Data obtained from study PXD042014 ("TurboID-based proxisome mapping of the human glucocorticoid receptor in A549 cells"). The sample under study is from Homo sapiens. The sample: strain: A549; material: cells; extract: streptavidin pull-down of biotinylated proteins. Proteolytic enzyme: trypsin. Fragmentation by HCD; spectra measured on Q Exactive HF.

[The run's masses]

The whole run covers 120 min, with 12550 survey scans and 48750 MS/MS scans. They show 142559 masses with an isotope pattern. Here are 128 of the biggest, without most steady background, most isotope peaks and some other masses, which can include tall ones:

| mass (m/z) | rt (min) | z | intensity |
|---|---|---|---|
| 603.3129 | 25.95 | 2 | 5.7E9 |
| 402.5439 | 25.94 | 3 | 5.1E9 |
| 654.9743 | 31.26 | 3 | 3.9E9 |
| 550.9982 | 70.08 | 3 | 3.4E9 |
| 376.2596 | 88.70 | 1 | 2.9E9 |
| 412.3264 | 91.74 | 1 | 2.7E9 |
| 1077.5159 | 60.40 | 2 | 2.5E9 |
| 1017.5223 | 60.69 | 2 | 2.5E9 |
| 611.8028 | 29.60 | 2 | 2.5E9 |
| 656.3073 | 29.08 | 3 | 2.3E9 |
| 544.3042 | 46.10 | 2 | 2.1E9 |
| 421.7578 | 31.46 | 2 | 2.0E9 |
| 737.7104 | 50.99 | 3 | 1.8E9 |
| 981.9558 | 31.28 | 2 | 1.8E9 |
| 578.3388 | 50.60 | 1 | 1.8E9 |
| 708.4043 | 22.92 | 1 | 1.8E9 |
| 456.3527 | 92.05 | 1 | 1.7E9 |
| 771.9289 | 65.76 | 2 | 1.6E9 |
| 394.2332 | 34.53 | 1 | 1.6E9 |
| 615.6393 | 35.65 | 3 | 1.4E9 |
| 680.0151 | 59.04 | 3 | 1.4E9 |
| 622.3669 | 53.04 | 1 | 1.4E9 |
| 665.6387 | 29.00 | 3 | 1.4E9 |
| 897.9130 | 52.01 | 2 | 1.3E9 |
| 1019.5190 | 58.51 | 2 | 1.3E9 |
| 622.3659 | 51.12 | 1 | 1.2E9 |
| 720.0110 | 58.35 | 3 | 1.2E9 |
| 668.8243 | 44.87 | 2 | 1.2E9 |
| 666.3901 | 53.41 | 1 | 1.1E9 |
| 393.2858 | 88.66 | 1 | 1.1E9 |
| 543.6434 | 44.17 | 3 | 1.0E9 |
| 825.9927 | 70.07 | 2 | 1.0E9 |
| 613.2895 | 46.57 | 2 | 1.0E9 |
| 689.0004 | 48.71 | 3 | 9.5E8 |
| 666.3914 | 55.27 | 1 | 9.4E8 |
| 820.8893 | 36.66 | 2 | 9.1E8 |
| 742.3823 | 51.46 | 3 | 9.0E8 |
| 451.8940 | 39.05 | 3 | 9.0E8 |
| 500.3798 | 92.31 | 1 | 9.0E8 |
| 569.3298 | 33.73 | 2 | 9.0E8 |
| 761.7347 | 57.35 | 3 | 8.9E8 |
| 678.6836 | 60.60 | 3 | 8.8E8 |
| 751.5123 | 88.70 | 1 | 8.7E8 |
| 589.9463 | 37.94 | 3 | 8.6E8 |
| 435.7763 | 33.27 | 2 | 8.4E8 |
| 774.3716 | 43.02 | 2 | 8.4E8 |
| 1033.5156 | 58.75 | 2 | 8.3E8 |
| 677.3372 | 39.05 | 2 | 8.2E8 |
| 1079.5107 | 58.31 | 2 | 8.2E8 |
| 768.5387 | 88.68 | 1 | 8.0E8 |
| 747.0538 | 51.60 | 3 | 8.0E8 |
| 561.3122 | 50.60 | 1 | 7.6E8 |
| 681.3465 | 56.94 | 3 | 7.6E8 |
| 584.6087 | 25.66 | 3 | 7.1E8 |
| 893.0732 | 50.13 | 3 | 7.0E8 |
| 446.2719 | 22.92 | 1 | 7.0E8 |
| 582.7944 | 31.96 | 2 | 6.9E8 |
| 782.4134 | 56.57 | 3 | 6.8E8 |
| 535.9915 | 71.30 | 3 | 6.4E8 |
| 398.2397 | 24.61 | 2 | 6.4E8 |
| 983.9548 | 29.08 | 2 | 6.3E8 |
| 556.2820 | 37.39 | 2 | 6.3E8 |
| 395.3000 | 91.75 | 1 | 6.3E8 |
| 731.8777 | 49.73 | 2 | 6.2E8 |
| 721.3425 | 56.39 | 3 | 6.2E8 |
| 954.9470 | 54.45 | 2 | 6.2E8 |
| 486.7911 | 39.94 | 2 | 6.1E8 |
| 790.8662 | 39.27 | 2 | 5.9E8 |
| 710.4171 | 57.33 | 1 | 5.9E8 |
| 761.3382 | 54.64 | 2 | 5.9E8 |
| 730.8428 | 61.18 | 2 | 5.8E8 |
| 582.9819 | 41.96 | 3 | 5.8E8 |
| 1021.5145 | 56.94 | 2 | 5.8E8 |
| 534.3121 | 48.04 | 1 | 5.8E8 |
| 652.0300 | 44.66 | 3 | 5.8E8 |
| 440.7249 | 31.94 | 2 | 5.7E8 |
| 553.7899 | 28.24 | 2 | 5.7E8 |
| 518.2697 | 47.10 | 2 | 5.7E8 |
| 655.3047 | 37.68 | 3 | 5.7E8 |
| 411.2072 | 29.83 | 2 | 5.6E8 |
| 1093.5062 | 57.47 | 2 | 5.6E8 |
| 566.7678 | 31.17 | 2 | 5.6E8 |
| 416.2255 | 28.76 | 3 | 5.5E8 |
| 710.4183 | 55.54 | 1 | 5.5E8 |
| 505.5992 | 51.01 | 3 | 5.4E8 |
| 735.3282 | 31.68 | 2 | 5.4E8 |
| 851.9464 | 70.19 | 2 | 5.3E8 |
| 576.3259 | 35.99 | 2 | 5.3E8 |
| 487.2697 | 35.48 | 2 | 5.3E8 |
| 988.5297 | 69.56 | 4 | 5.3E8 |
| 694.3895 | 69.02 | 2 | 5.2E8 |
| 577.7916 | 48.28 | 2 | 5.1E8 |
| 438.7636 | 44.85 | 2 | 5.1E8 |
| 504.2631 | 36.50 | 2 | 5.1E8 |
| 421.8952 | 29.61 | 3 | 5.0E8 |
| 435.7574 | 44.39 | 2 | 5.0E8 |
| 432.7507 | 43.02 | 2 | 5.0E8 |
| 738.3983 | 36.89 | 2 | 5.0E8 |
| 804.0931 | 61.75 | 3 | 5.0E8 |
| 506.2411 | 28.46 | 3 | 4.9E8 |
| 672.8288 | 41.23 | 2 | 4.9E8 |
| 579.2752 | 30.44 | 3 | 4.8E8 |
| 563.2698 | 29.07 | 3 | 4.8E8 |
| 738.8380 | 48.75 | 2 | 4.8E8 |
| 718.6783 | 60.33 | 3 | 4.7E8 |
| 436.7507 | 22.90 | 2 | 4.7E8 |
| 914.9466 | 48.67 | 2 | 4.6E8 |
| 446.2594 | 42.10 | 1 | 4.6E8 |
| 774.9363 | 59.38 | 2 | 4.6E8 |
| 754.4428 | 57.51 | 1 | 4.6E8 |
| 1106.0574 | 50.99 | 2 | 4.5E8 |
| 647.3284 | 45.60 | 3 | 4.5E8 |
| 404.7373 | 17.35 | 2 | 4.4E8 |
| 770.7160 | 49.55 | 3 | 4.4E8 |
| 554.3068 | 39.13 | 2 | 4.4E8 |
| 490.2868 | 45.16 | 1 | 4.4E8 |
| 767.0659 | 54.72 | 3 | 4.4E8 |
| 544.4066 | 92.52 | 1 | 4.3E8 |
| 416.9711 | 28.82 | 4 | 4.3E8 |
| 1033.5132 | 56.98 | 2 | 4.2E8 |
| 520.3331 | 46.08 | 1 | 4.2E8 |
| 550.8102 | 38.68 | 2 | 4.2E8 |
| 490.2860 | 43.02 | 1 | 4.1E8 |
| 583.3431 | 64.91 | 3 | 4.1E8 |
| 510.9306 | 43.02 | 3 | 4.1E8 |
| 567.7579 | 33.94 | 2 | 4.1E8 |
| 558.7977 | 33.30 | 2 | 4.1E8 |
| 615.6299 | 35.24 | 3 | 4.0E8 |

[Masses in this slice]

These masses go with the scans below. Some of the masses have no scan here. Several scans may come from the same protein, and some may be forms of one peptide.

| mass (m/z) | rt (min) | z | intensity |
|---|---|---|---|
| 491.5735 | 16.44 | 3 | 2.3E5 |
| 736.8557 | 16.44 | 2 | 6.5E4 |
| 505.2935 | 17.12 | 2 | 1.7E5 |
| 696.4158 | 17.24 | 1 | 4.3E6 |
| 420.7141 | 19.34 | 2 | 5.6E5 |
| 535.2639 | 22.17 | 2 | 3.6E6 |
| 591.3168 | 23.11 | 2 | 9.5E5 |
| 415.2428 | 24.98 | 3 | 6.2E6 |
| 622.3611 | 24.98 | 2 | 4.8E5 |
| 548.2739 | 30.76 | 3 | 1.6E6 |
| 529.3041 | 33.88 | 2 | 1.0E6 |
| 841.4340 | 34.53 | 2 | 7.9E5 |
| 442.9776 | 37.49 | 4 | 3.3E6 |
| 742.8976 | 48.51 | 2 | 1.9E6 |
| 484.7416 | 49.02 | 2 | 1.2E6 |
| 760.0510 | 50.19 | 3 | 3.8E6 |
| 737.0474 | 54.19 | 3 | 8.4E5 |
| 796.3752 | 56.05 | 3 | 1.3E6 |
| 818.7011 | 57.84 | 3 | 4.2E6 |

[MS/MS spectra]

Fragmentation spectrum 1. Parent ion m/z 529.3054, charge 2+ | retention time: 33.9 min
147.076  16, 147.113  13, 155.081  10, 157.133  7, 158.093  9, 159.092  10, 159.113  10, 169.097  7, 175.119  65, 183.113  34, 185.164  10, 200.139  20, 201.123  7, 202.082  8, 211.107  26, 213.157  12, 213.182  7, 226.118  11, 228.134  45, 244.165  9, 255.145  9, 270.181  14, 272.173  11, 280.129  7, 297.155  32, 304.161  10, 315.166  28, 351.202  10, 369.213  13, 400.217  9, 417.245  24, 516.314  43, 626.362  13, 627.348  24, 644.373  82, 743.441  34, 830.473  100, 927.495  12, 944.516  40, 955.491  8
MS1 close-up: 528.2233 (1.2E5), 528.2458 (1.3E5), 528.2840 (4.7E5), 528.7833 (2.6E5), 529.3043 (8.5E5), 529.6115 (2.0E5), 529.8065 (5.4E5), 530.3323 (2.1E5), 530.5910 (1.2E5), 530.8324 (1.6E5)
Fragment ions:
175.119: y1 +R
304.161: y2 +E
417.245: y3 +L
516.314: y4 +V
644.373: y5 +Q
743.441: y6 +V
830.473: y7 +S
944.516: y8 +N
228.134: b2 +LN
315.166: b3 +S
158.093: y1-NH3
400.217: y3-NH3
626.362: y5-H2O
627.348: y5-NH3
927.495: y8-NH3
211.107: b2-NH3
297.155: b3-H2O
200.139: a2
202.082: internal-NS
Candidates:
1. LNSVQVLER - 99%
Protein: BTB/POZ domain-containing protein KCTD15 (KCTD15, Q96SI1) (or a close relative)

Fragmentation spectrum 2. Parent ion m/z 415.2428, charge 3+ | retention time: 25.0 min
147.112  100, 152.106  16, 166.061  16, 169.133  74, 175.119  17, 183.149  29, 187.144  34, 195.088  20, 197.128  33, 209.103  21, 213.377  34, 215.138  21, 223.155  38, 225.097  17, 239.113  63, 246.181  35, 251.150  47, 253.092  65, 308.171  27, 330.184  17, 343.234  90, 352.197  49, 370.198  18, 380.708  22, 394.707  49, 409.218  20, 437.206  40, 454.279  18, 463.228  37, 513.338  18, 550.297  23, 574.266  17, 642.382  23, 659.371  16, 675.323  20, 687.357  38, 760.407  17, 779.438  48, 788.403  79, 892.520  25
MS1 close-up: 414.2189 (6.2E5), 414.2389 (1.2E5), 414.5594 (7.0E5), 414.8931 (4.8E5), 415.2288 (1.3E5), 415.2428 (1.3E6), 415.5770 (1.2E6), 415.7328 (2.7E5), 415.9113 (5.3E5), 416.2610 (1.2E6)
Fragment ions:
147.112: y1 +K
246.181: y2 +V
343.234: y3 +P
513.338: y5 +GL
642.382: y6 +E
779.438: y7 +H
892.520: y8 +L
215.138: b2 +LT
352.197: b3 +H
788.403: b7
394.707: b7++
197.128: b2-H2O
187.144: a2
760.407: a7
223.155: internal-HL-CO
239.113: internal-TH
251.150: internal-HL
Candidates:
1. LTHLHEGLPVK - 99%
Protein: Procollagen-lysine,2-oxoglutarate 5-dioxygenase 2 (PLOD2, O00469)

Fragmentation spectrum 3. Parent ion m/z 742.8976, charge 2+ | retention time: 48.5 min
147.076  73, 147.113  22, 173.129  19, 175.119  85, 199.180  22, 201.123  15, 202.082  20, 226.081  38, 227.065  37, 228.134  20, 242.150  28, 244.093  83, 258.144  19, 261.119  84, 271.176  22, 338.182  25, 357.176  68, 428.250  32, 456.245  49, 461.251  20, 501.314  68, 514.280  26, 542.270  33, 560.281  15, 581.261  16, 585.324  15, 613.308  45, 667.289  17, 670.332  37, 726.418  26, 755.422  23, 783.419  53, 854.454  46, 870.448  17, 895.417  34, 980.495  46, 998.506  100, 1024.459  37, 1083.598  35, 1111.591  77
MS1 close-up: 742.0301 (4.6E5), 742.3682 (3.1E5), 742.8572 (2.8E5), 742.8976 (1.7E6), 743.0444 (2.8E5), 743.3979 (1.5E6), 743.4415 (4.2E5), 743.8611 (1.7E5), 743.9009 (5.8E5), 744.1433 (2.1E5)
Fragment ions:
147.076: y1 +Q
261.119: y2 +N
242.150: b2 +LQ
542.270: b4 +YH
613.308: b5 +A
670.332: b6 +G
783.419: b7 +L
854.454: b8 +A
998.506: b10 +SG
1111.591: b11 +L
244.093: y2-NH3
357.176: y3-NH3
980.495: b10-H2O
514.280: a4
755.422: a7
1083.598: a11
228.134: internal-LN
258.144: internal-SGL
Candidates:
1. LQYHAGLASGLLNQ - 99%
Protein: Mediator of RNA polymerase II transcription subunit 27 (MED27, Q6P2C8)

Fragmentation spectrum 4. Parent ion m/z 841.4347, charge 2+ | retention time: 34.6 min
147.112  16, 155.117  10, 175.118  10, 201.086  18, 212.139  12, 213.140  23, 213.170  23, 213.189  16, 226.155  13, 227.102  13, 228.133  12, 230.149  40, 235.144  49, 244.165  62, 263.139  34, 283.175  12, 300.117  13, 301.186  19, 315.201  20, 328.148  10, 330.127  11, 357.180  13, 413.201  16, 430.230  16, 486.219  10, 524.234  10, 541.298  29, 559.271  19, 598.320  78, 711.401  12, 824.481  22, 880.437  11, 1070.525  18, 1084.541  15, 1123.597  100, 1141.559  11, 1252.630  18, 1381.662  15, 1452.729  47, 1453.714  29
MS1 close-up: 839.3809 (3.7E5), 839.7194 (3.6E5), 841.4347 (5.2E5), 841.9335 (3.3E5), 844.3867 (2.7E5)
Fragment ions:
147.112: y1 +K
244.165: y2 +P
315.201: y3 +A
541.298: y5 +PE
598.320: y6 +G
711.401: y7 +I
824.481: y8 +L
1123.597: y11 +PSD
1252.630: y12 +E
1381.662: y13 +E
1452.729: y14 +A
230.149: b2 +TK
301.186: b3 +A
430.230: b4 +E
559.271: b5 +E
1084.541: b10
1141.559: b11 +G
226.155: y2-H2O
212.139: b2-H2O
283.175: b3-H2O
413.201: b4-NH3
201.086: internal-AE
227.102: internal-EP
300.117: internal-PSD
330.127: internal-AEE
Candidates:
1. TKAEEPSDLIGPEAPK - 99%
Protein: NF-kappa-B-activating protein (NKAP, Q8N5F7)

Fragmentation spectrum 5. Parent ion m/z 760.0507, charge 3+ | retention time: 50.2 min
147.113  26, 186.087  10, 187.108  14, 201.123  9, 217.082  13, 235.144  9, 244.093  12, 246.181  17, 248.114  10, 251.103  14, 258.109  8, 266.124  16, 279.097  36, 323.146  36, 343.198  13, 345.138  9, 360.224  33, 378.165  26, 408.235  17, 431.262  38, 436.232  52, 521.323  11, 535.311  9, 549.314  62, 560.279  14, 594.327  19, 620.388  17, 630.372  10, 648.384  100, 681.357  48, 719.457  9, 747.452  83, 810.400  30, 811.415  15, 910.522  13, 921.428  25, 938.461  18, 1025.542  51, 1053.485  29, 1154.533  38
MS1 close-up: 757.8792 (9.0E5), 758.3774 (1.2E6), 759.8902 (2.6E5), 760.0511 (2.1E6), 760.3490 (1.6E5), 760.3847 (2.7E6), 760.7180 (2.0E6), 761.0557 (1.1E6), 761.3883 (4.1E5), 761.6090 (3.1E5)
Fragment ions:
147.113: y1 +K
246.181: y2 +V
360.224: y3 +N
431.262: y4 +A
594.327: y5 +Y
681.357: y6 +S
810.400: y7 +E
938.461: y8 +Q
1053.485: y9 +D
1154.533: y10 +T
266.124: b3 +GAH
323.146: b4 +G
436.232: b5 +I
549.314: b6 +I
648.384: b7 +V
747.452: b8 +V
910.522: b9 +Y
1025.542: b10 +D
343.198: y3-NH3
921.428: y8-NH3
248.114: b3-H2O
630.372: b7-H2O
408.235: a5
521.323: a6
620.388: a7
719.457: a8
186.087: internal-AN
201.123: internal-VT
217.082: internal-TD
244.093: internal-DQ
251.103: internal-SY
258.109: internal-QE
279.097: internal-YD
345.138: internal-TDQ
378.165: internal-VYD
Candidates:
1. GAHGIIVVYDVTDQESYANVK - 99%
Protein: Ras-related protein Rab-1B (RAB1B, Q9H0U4)

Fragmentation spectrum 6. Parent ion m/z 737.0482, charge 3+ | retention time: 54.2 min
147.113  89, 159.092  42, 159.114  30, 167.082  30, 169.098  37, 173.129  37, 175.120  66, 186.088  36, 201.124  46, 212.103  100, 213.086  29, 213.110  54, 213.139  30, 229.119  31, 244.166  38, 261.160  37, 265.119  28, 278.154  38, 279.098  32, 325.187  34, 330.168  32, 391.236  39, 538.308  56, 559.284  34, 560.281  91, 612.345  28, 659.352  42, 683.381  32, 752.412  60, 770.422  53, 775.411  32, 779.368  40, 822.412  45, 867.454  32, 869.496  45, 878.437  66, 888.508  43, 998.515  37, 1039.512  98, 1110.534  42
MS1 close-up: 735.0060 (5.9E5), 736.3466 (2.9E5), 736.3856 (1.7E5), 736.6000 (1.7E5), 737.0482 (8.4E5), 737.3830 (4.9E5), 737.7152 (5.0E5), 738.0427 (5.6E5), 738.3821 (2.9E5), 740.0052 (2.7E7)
Fragment ions:
147.113: y1 +K
278.154: y2 +M
391.236: y3 +L
538.308: y4 +F
867.454: y7 +SEL
1039.512: y9 +GD
1110.534: y10 +A
612.345: b6
683.381: b7 +A
770.422: b8 +S
869.496: b9 +V
998.515: b10 +E
752.412: b8-H2O
330.168: internal-VET
Candidates:
1. KNGQLAASVETAGDSELFLMK - 90%
Protein: Fascin (FSCN1, Q16658)

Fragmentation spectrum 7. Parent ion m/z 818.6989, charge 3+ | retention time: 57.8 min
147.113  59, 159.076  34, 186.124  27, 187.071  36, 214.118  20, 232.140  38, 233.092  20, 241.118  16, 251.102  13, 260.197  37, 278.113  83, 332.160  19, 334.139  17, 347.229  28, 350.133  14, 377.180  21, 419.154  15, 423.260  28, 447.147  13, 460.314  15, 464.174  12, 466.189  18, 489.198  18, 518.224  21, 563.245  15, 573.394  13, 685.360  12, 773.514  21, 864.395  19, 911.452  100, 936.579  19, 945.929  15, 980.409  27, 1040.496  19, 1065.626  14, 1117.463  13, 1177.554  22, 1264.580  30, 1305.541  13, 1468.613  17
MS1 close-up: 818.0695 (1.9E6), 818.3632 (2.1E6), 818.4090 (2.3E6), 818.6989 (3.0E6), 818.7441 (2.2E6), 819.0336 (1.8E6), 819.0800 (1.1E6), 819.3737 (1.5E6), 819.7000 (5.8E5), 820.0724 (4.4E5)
Fragment ions:
147.113: y1 +K
260.197: y2 +L
423.260: y3 +Y
685.360: y5 +FD
911.452: y7 +PE
1040.496: y8 +E
1177.554: y9 +H
1264.580: y10 +S
864.395: y14++
945.929: y15++ +Y
187.071: b2 +GE
350.133: b3 +Y
464.174: b4 +N
563.245: b5 +V
447.147: b4-NH3
159.076: a2
186.124: internal-NV-CO
214.118: internal-NV
233.092: internal-YS-H2O
251.102: internal-YS
278.113: internal-YN
377.180: internal-YNV
489.198: internal-PEFD
Candidates:
1. GEYNVYSTFQSHEPEFDYLK with an M+1 precursor - 85%
2. GEYDVYSTFQSHEPEFDYLK - 5%

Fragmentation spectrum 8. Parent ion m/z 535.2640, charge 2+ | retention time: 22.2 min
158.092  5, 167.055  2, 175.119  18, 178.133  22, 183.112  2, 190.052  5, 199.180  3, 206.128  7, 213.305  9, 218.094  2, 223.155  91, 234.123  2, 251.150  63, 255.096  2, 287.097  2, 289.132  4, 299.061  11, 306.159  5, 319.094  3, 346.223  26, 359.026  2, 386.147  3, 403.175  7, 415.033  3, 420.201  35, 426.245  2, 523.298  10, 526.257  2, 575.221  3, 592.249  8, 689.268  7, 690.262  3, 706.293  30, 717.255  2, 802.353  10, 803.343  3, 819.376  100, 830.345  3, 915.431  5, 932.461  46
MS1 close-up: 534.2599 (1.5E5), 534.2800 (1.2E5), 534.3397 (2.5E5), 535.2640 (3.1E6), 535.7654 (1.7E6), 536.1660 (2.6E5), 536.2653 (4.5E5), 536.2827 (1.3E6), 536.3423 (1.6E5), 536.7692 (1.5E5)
Fragment ions:
175.119: y1 +R
306.159: y2 +M
420.201: y3 +N
592.249: y5 +GD
706.293: y6 +N
819.376: y7 +L
932.461: y8 +L
251.150: b2 +HL
158.092: y1-NH3
289.132: y2-NH3
403.175: y3-NH3
575.221: y5-NH3
689.268: y6-NH3
802.353: y7-NH3
915.431: y8-NH3
346.223: b3-H2O
223.155: a2
526.257: p-H2O++
287.097: internal-NGD
Candidates:
1. HLLNGDNMR - 99%
Protein: Presequence protease, mitochondrial (PITRM1, Q5JRX3)

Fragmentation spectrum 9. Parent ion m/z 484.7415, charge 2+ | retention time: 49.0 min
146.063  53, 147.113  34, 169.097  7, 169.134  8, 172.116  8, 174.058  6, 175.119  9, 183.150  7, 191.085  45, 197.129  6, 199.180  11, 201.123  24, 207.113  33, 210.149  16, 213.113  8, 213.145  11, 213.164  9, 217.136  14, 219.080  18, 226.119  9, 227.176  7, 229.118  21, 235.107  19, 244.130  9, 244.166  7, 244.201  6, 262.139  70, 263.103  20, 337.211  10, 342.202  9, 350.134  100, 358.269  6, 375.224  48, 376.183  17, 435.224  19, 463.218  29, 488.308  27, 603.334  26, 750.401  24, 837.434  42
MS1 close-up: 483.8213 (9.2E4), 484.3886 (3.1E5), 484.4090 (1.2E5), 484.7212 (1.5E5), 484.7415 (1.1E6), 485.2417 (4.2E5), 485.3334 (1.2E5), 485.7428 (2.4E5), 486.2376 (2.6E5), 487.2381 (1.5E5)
Fragment ions:
147.113: y1 +K
262.139: y2 +D
375.224: y3 +I
488.308: y4 +I
603.334: y5 +D
750.401: y6 +F
837.434: y7 +S
219.080: b2 +MS
244.130: y2-H2O
191.085: a2
199.180: internal-II-CO
201.123: internal-DI-CO
207.113: internal-SF-CO
227.176: internal-II
229.118: internal-DI
235.107: internal-SF
263.103: internal-FD
342.202: internal-DII
350.134: internal-SFD
463.218: internal-SFDI
Candidates:
1. MSFDIIDK - 99%
Protein: SURP and G-patch domain-containing protein 2 (SUGP2, Q8IX01)

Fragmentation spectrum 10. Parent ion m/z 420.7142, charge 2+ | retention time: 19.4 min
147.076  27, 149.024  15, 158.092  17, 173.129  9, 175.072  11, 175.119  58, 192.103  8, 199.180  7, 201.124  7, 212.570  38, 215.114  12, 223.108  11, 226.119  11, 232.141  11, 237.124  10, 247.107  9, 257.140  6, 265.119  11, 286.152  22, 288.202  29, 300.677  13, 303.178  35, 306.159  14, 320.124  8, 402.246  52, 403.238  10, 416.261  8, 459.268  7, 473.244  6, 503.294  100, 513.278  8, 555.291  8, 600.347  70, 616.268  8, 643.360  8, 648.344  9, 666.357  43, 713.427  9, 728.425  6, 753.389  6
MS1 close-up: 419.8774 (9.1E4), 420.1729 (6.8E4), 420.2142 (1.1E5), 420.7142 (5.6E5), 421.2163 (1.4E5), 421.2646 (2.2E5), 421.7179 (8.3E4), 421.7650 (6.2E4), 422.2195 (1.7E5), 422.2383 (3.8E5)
Fragment ions:
175.119: y1 +R
288.202: y2 +L
503.294: y5 +AGS
666.357: y6 +Y
753.389: y7 +S
175.072: b2 +SS
158.092: y1-NH3
648.344: y6-H2O
320.124: b3-H2O
147.076: a2
173.129: internal-SL-CO
201.124: internal-SL
Candidates:
1. SSYAGSLR - 99%
Protein: Stonin-1 (STON1, Q9Y6Q2)

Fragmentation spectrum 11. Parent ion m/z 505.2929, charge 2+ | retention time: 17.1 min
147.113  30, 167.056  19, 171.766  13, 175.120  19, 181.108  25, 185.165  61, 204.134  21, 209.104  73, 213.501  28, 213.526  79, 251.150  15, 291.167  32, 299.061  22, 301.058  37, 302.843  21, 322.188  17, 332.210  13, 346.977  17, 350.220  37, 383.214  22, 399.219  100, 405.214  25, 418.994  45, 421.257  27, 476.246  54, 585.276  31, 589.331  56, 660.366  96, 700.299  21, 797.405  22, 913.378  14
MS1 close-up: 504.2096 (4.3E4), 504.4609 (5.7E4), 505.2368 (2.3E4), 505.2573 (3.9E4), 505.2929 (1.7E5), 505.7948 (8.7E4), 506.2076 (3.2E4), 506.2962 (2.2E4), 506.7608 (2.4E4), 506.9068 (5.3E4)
Fragment ions:
147.113: y1 +K
204.134: y2 +G
291.167: y3 +S
405.214: y4 +N
476.246: y5 +A
589.331: y6 +I
660.366: y7 +A
399.219: y8++ +H
350.220: b3 +VIH
421.257: b4 +A
332.210: b3-H2O
185.165: a2
181.108: internal-HA-CO
209.104: internal-HA
251.150: internal-IH
322.188: internal-IHA
Candidates:
1. VIHAIANSGK - 99%
Protein: Poly(A)-specific ribonuclease PARN (PARN, O95453)

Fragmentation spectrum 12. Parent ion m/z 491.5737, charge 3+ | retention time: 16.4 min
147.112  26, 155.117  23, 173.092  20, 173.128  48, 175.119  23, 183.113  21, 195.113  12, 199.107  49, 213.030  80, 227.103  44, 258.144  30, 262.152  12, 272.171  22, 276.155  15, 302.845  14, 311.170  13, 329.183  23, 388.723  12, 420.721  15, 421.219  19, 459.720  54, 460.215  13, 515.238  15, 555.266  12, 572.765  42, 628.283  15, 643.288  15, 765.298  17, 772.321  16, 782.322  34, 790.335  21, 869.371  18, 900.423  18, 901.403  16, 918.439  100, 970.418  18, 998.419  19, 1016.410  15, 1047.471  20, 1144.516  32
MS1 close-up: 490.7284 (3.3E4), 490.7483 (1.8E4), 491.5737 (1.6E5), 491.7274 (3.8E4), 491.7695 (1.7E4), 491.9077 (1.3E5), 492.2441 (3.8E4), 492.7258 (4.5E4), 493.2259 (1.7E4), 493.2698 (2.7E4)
Fragment ions:
147.112: y1 +K
276.155: y2 +E
918.439: y7
459.720: y7++
1047.471: y8 +E
1144.516: y9 +P
572.765: y9++
329.183: b3 +KAE
258.144: y2-H2O
900.423: y7-H2O
901.403: y7-NH3
515.238: y8-H2O++
628.283: y10-H2O++
183.113: b2-NH3
311.170: b3-H2O
199.107: internal-EP-CO
227.103: internal-EP
643.288: internal-PMREE
Candidates:
1. KAEPEPMREEEK - 90%
Protein: SURP and G-patch domain-containing protein 2 (SUGP2, Q8IX01)

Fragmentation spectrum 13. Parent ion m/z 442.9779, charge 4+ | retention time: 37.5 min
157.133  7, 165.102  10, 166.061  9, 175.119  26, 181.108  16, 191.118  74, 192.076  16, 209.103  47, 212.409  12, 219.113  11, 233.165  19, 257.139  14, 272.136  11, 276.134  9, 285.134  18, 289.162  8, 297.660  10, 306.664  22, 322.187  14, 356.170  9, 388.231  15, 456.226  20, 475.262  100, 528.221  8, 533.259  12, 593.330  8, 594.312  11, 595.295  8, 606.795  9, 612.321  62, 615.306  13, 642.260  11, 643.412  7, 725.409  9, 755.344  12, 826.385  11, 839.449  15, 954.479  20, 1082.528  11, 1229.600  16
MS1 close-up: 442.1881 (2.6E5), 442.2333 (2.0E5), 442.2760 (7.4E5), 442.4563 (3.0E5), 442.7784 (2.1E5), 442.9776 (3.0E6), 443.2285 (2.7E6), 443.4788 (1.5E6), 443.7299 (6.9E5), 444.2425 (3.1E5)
Fragment ions:
175.119: y1 +R
289.162: y2 +N
388.231: y3 +V
475.262: y4 +S
612.321: y5 +H
306.664: y5++
725.409: y6 +L
839.449: y7 +N
954.479: y8 +D
1082.528: y9 +Q
1229.600: y10 +F
615.306: y10++
456.226: y11+++ +H
219.113: b2 +AF
272.136: y2-NH3
594.312: y5-H2O
595.295: y5-NH3
297.660: y5-H2O++
533.259: y9-NH3++
606.795: y10-NH3++
191.118: a2
181.108: internal-AH-CO
209.103: internal-AH
257.139: internal-HF-CO
276.134: internal-FQ
285.134: internal-HF
322.187: internal-IAH
356.170: internal-AHF
528.221: internal-HFQD
Candidates:
1. AFIAHFQDNLHSVNR - 99%
Protein: Mediator of RNA polymerase II transcription subunit 27 (MED27, Q6P2C8)

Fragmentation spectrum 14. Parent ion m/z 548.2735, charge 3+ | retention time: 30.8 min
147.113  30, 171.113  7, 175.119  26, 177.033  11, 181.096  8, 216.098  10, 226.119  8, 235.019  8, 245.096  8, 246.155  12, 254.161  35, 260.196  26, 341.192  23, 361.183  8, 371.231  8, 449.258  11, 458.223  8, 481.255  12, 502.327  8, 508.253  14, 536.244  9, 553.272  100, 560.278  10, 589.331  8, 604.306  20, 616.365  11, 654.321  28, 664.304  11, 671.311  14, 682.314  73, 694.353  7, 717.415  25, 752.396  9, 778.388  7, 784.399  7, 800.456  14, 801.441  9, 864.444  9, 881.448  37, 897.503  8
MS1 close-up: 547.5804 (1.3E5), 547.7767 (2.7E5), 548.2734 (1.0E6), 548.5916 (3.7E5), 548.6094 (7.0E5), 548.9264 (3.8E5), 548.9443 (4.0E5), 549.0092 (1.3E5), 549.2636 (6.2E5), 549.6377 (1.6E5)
Fragment ions:
147.113: y1 +K
260.196: y2 +L
502.327: y4 +LE
616.365: y5 +N
717.415: y6 +T
864.444: y7 +M[+15.9949]
481.255: y8++ +P
254.161: b2 +RP
341.192: b3 +S
553.272: b5 +PD
682.314: b6 +E
371.231: y3-H2O
897.503: y8-CH4SO
449.258: y8-CH4SO++
536.244: b5-NH3
664.304: b6-H2O
654.321: a6
216.098: internal-TN
245.096: internal-PM[+15.9949]
458.223: internal-TNLE
Candidates:
1. RPSPDEPM[+15.9949]TNLELK - 99%
Protein: Cysteine and histidine-rich domain-containing protein 1 (CHORDC1, Q9UHD1)

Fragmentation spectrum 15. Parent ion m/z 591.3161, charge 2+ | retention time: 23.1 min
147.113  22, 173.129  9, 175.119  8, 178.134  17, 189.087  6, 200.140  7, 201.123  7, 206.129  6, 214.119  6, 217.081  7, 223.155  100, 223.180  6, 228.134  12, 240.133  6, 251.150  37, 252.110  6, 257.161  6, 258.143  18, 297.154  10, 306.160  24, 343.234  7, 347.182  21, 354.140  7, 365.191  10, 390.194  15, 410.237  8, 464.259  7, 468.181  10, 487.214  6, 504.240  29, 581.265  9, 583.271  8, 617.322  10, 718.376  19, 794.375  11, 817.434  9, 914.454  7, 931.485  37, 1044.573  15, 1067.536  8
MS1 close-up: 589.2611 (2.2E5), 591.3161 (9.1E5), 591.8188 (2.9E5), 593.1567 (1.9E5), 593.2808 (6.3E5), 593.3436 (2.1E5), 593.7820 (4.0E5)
Fragment ions:
147.113: y1 +K
390.194: y4 +GGE
504.240: y5 +N
617.322: y6 +I
718.376: y7 +T
817.434: y8 +V
931.485: y9 +N
1044.573: y10 +I
251.150: b2 +HI
365.191: b3 +N
464.259: b4 +V
258.143: y2-H2O
487.214: y5-NH3
914.454: y9-NH3
347.182: b3-H2O
223.155: a2
173.129: internal-VT-CO
200.140: internal-IN-CO
201.123: internal-VT
214.119: internal-NV
228.134: internal-IN
Candidates:
1. HINVTINGGEK - 99%
Protein: Multidrug resistance-associated protein 1 (ABCC1, P33527)

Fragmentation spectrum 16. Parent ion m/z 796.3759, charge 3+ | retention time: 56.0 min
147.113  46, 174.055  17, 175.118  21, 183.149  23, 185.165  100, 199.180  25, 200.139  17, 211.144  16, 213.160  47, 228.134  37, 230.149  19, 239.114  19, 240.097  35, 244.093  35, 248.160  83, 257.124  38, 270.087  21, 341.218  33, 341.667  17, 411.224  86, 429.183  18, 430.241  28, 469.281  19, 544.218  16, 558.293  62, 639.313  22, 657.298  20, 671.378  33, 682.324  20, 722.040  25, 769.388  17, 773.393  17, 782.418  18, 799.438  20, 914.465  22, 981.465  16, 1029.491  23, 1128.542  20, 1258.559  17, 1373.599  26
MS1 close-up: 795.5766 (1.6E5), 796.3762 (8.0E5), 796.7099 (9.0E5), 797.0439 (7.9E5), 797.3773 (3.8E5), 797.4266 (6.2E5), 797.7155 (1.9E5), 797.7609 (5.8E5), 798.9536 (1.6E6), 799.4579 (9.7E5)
Fragment ions:
147.113: y1 +K
248.160: y2 +T
411.224: y3 +Y
558.293: y4 +F
671.378: y5 +L
799.438: y6 +Q
914.465: y7 +D
1029.491: y8 +D
1258.559: y10 +ND
1373.599: y11 +D
213.160: b2 +IV
341.218: b3 +Q
469.281: b4 +Q
773.393: b6 +W[+3.9949]N
230.149: y2-H2O
185.165: a2
200.139: internal-VQ-CO
228.134: internal-VQ
244.093: internal-QD
257.124: internal-QQ
Candidates:
1. IVQQW[+3.9949]NLQDNDDDQLFYTK - 85%
Protein: Procollagen-lysine,2-oxoglutarate 5-dioxygenase 2 (PLOD2, O00469)

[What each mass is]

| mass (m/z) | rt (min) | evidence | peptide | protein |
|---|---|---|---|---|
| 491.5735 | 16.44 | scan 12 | KAEPEPMREEEK | SUGP2 |
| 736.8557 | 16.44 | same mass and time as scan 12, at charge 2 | KAEPEPMREEEK | SUGP2 |
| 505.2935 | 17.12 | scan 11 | VIHAIANSGK | PARN |
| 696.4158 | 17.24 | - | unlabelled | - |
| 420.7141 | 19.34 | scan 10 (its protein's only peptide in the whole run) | SSYAGSLR | STON1 (rests on one peptide) |
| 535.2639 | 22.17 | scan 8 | HLLNGDNMR | PITRM1 |
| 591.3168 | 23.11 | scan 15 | HINVTINGGEK | ABCC1 |
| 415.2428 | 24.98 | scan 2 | LTHLHEGLPVK | PLOD2 |
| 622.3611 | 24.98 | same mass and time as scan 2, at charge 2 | LTHLHEGLPVK | PLOD2 |
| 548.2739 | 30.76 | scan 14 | RPSPDEPM[+15.9949]TNLELK | CHORDC1 |
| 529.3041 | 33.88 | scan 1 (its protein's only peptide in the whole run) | LNSVQVLER | KCTD15 (or a close relative) (rests on one peptide) |
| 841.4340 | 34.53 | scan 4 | TKAEEPSDLIGPEAPK | NKAP |
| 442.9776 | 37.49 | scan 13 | AFIAHFQDNLHSVNR | MED27 |
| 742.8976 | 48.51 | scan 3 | LQYHAGLASGLLNQ | MED27 |
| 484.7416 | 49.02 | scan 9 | MSFDIIDK | SUGP2 |
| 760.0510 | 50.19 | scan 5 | GAHGIIVVYDVTDQESYANVK | RAB1B |
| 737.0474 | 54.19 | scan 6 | KNGQLAASVETAGDSELFLMK | FSCN1 |
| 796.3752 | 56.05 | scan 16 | IVQQW[+3.9949]NLQDNDDDQLFYTK | PLOD2 |
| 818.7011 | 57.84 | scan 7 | GEYNVYSTFQSHEPEFDYLK with an M+1 precursor | - |

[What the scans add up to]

- Scans 2 and 16: 2 peptides of Procollagen-lysine,2-oxoglutarate 5-dioxygenase 2 (PLOD2, O00469). These scans cover residues 179-197 and 714-724 of its 737 residues.
- Scans 3 and 13: 2 peptides of Mediator of RNA polymerase II transcription subunit 27 (MED27, Q6P2C8). These scans cover residues 51-65 and 117-130 of its 311 residues.
- Scans 9 and 12: 2 peptides of SURP and G-patch domain-containing protein 2 (SUGP2, Q8IX01). These scans cover residues 314-321 and 546-557 of its 1082 residues.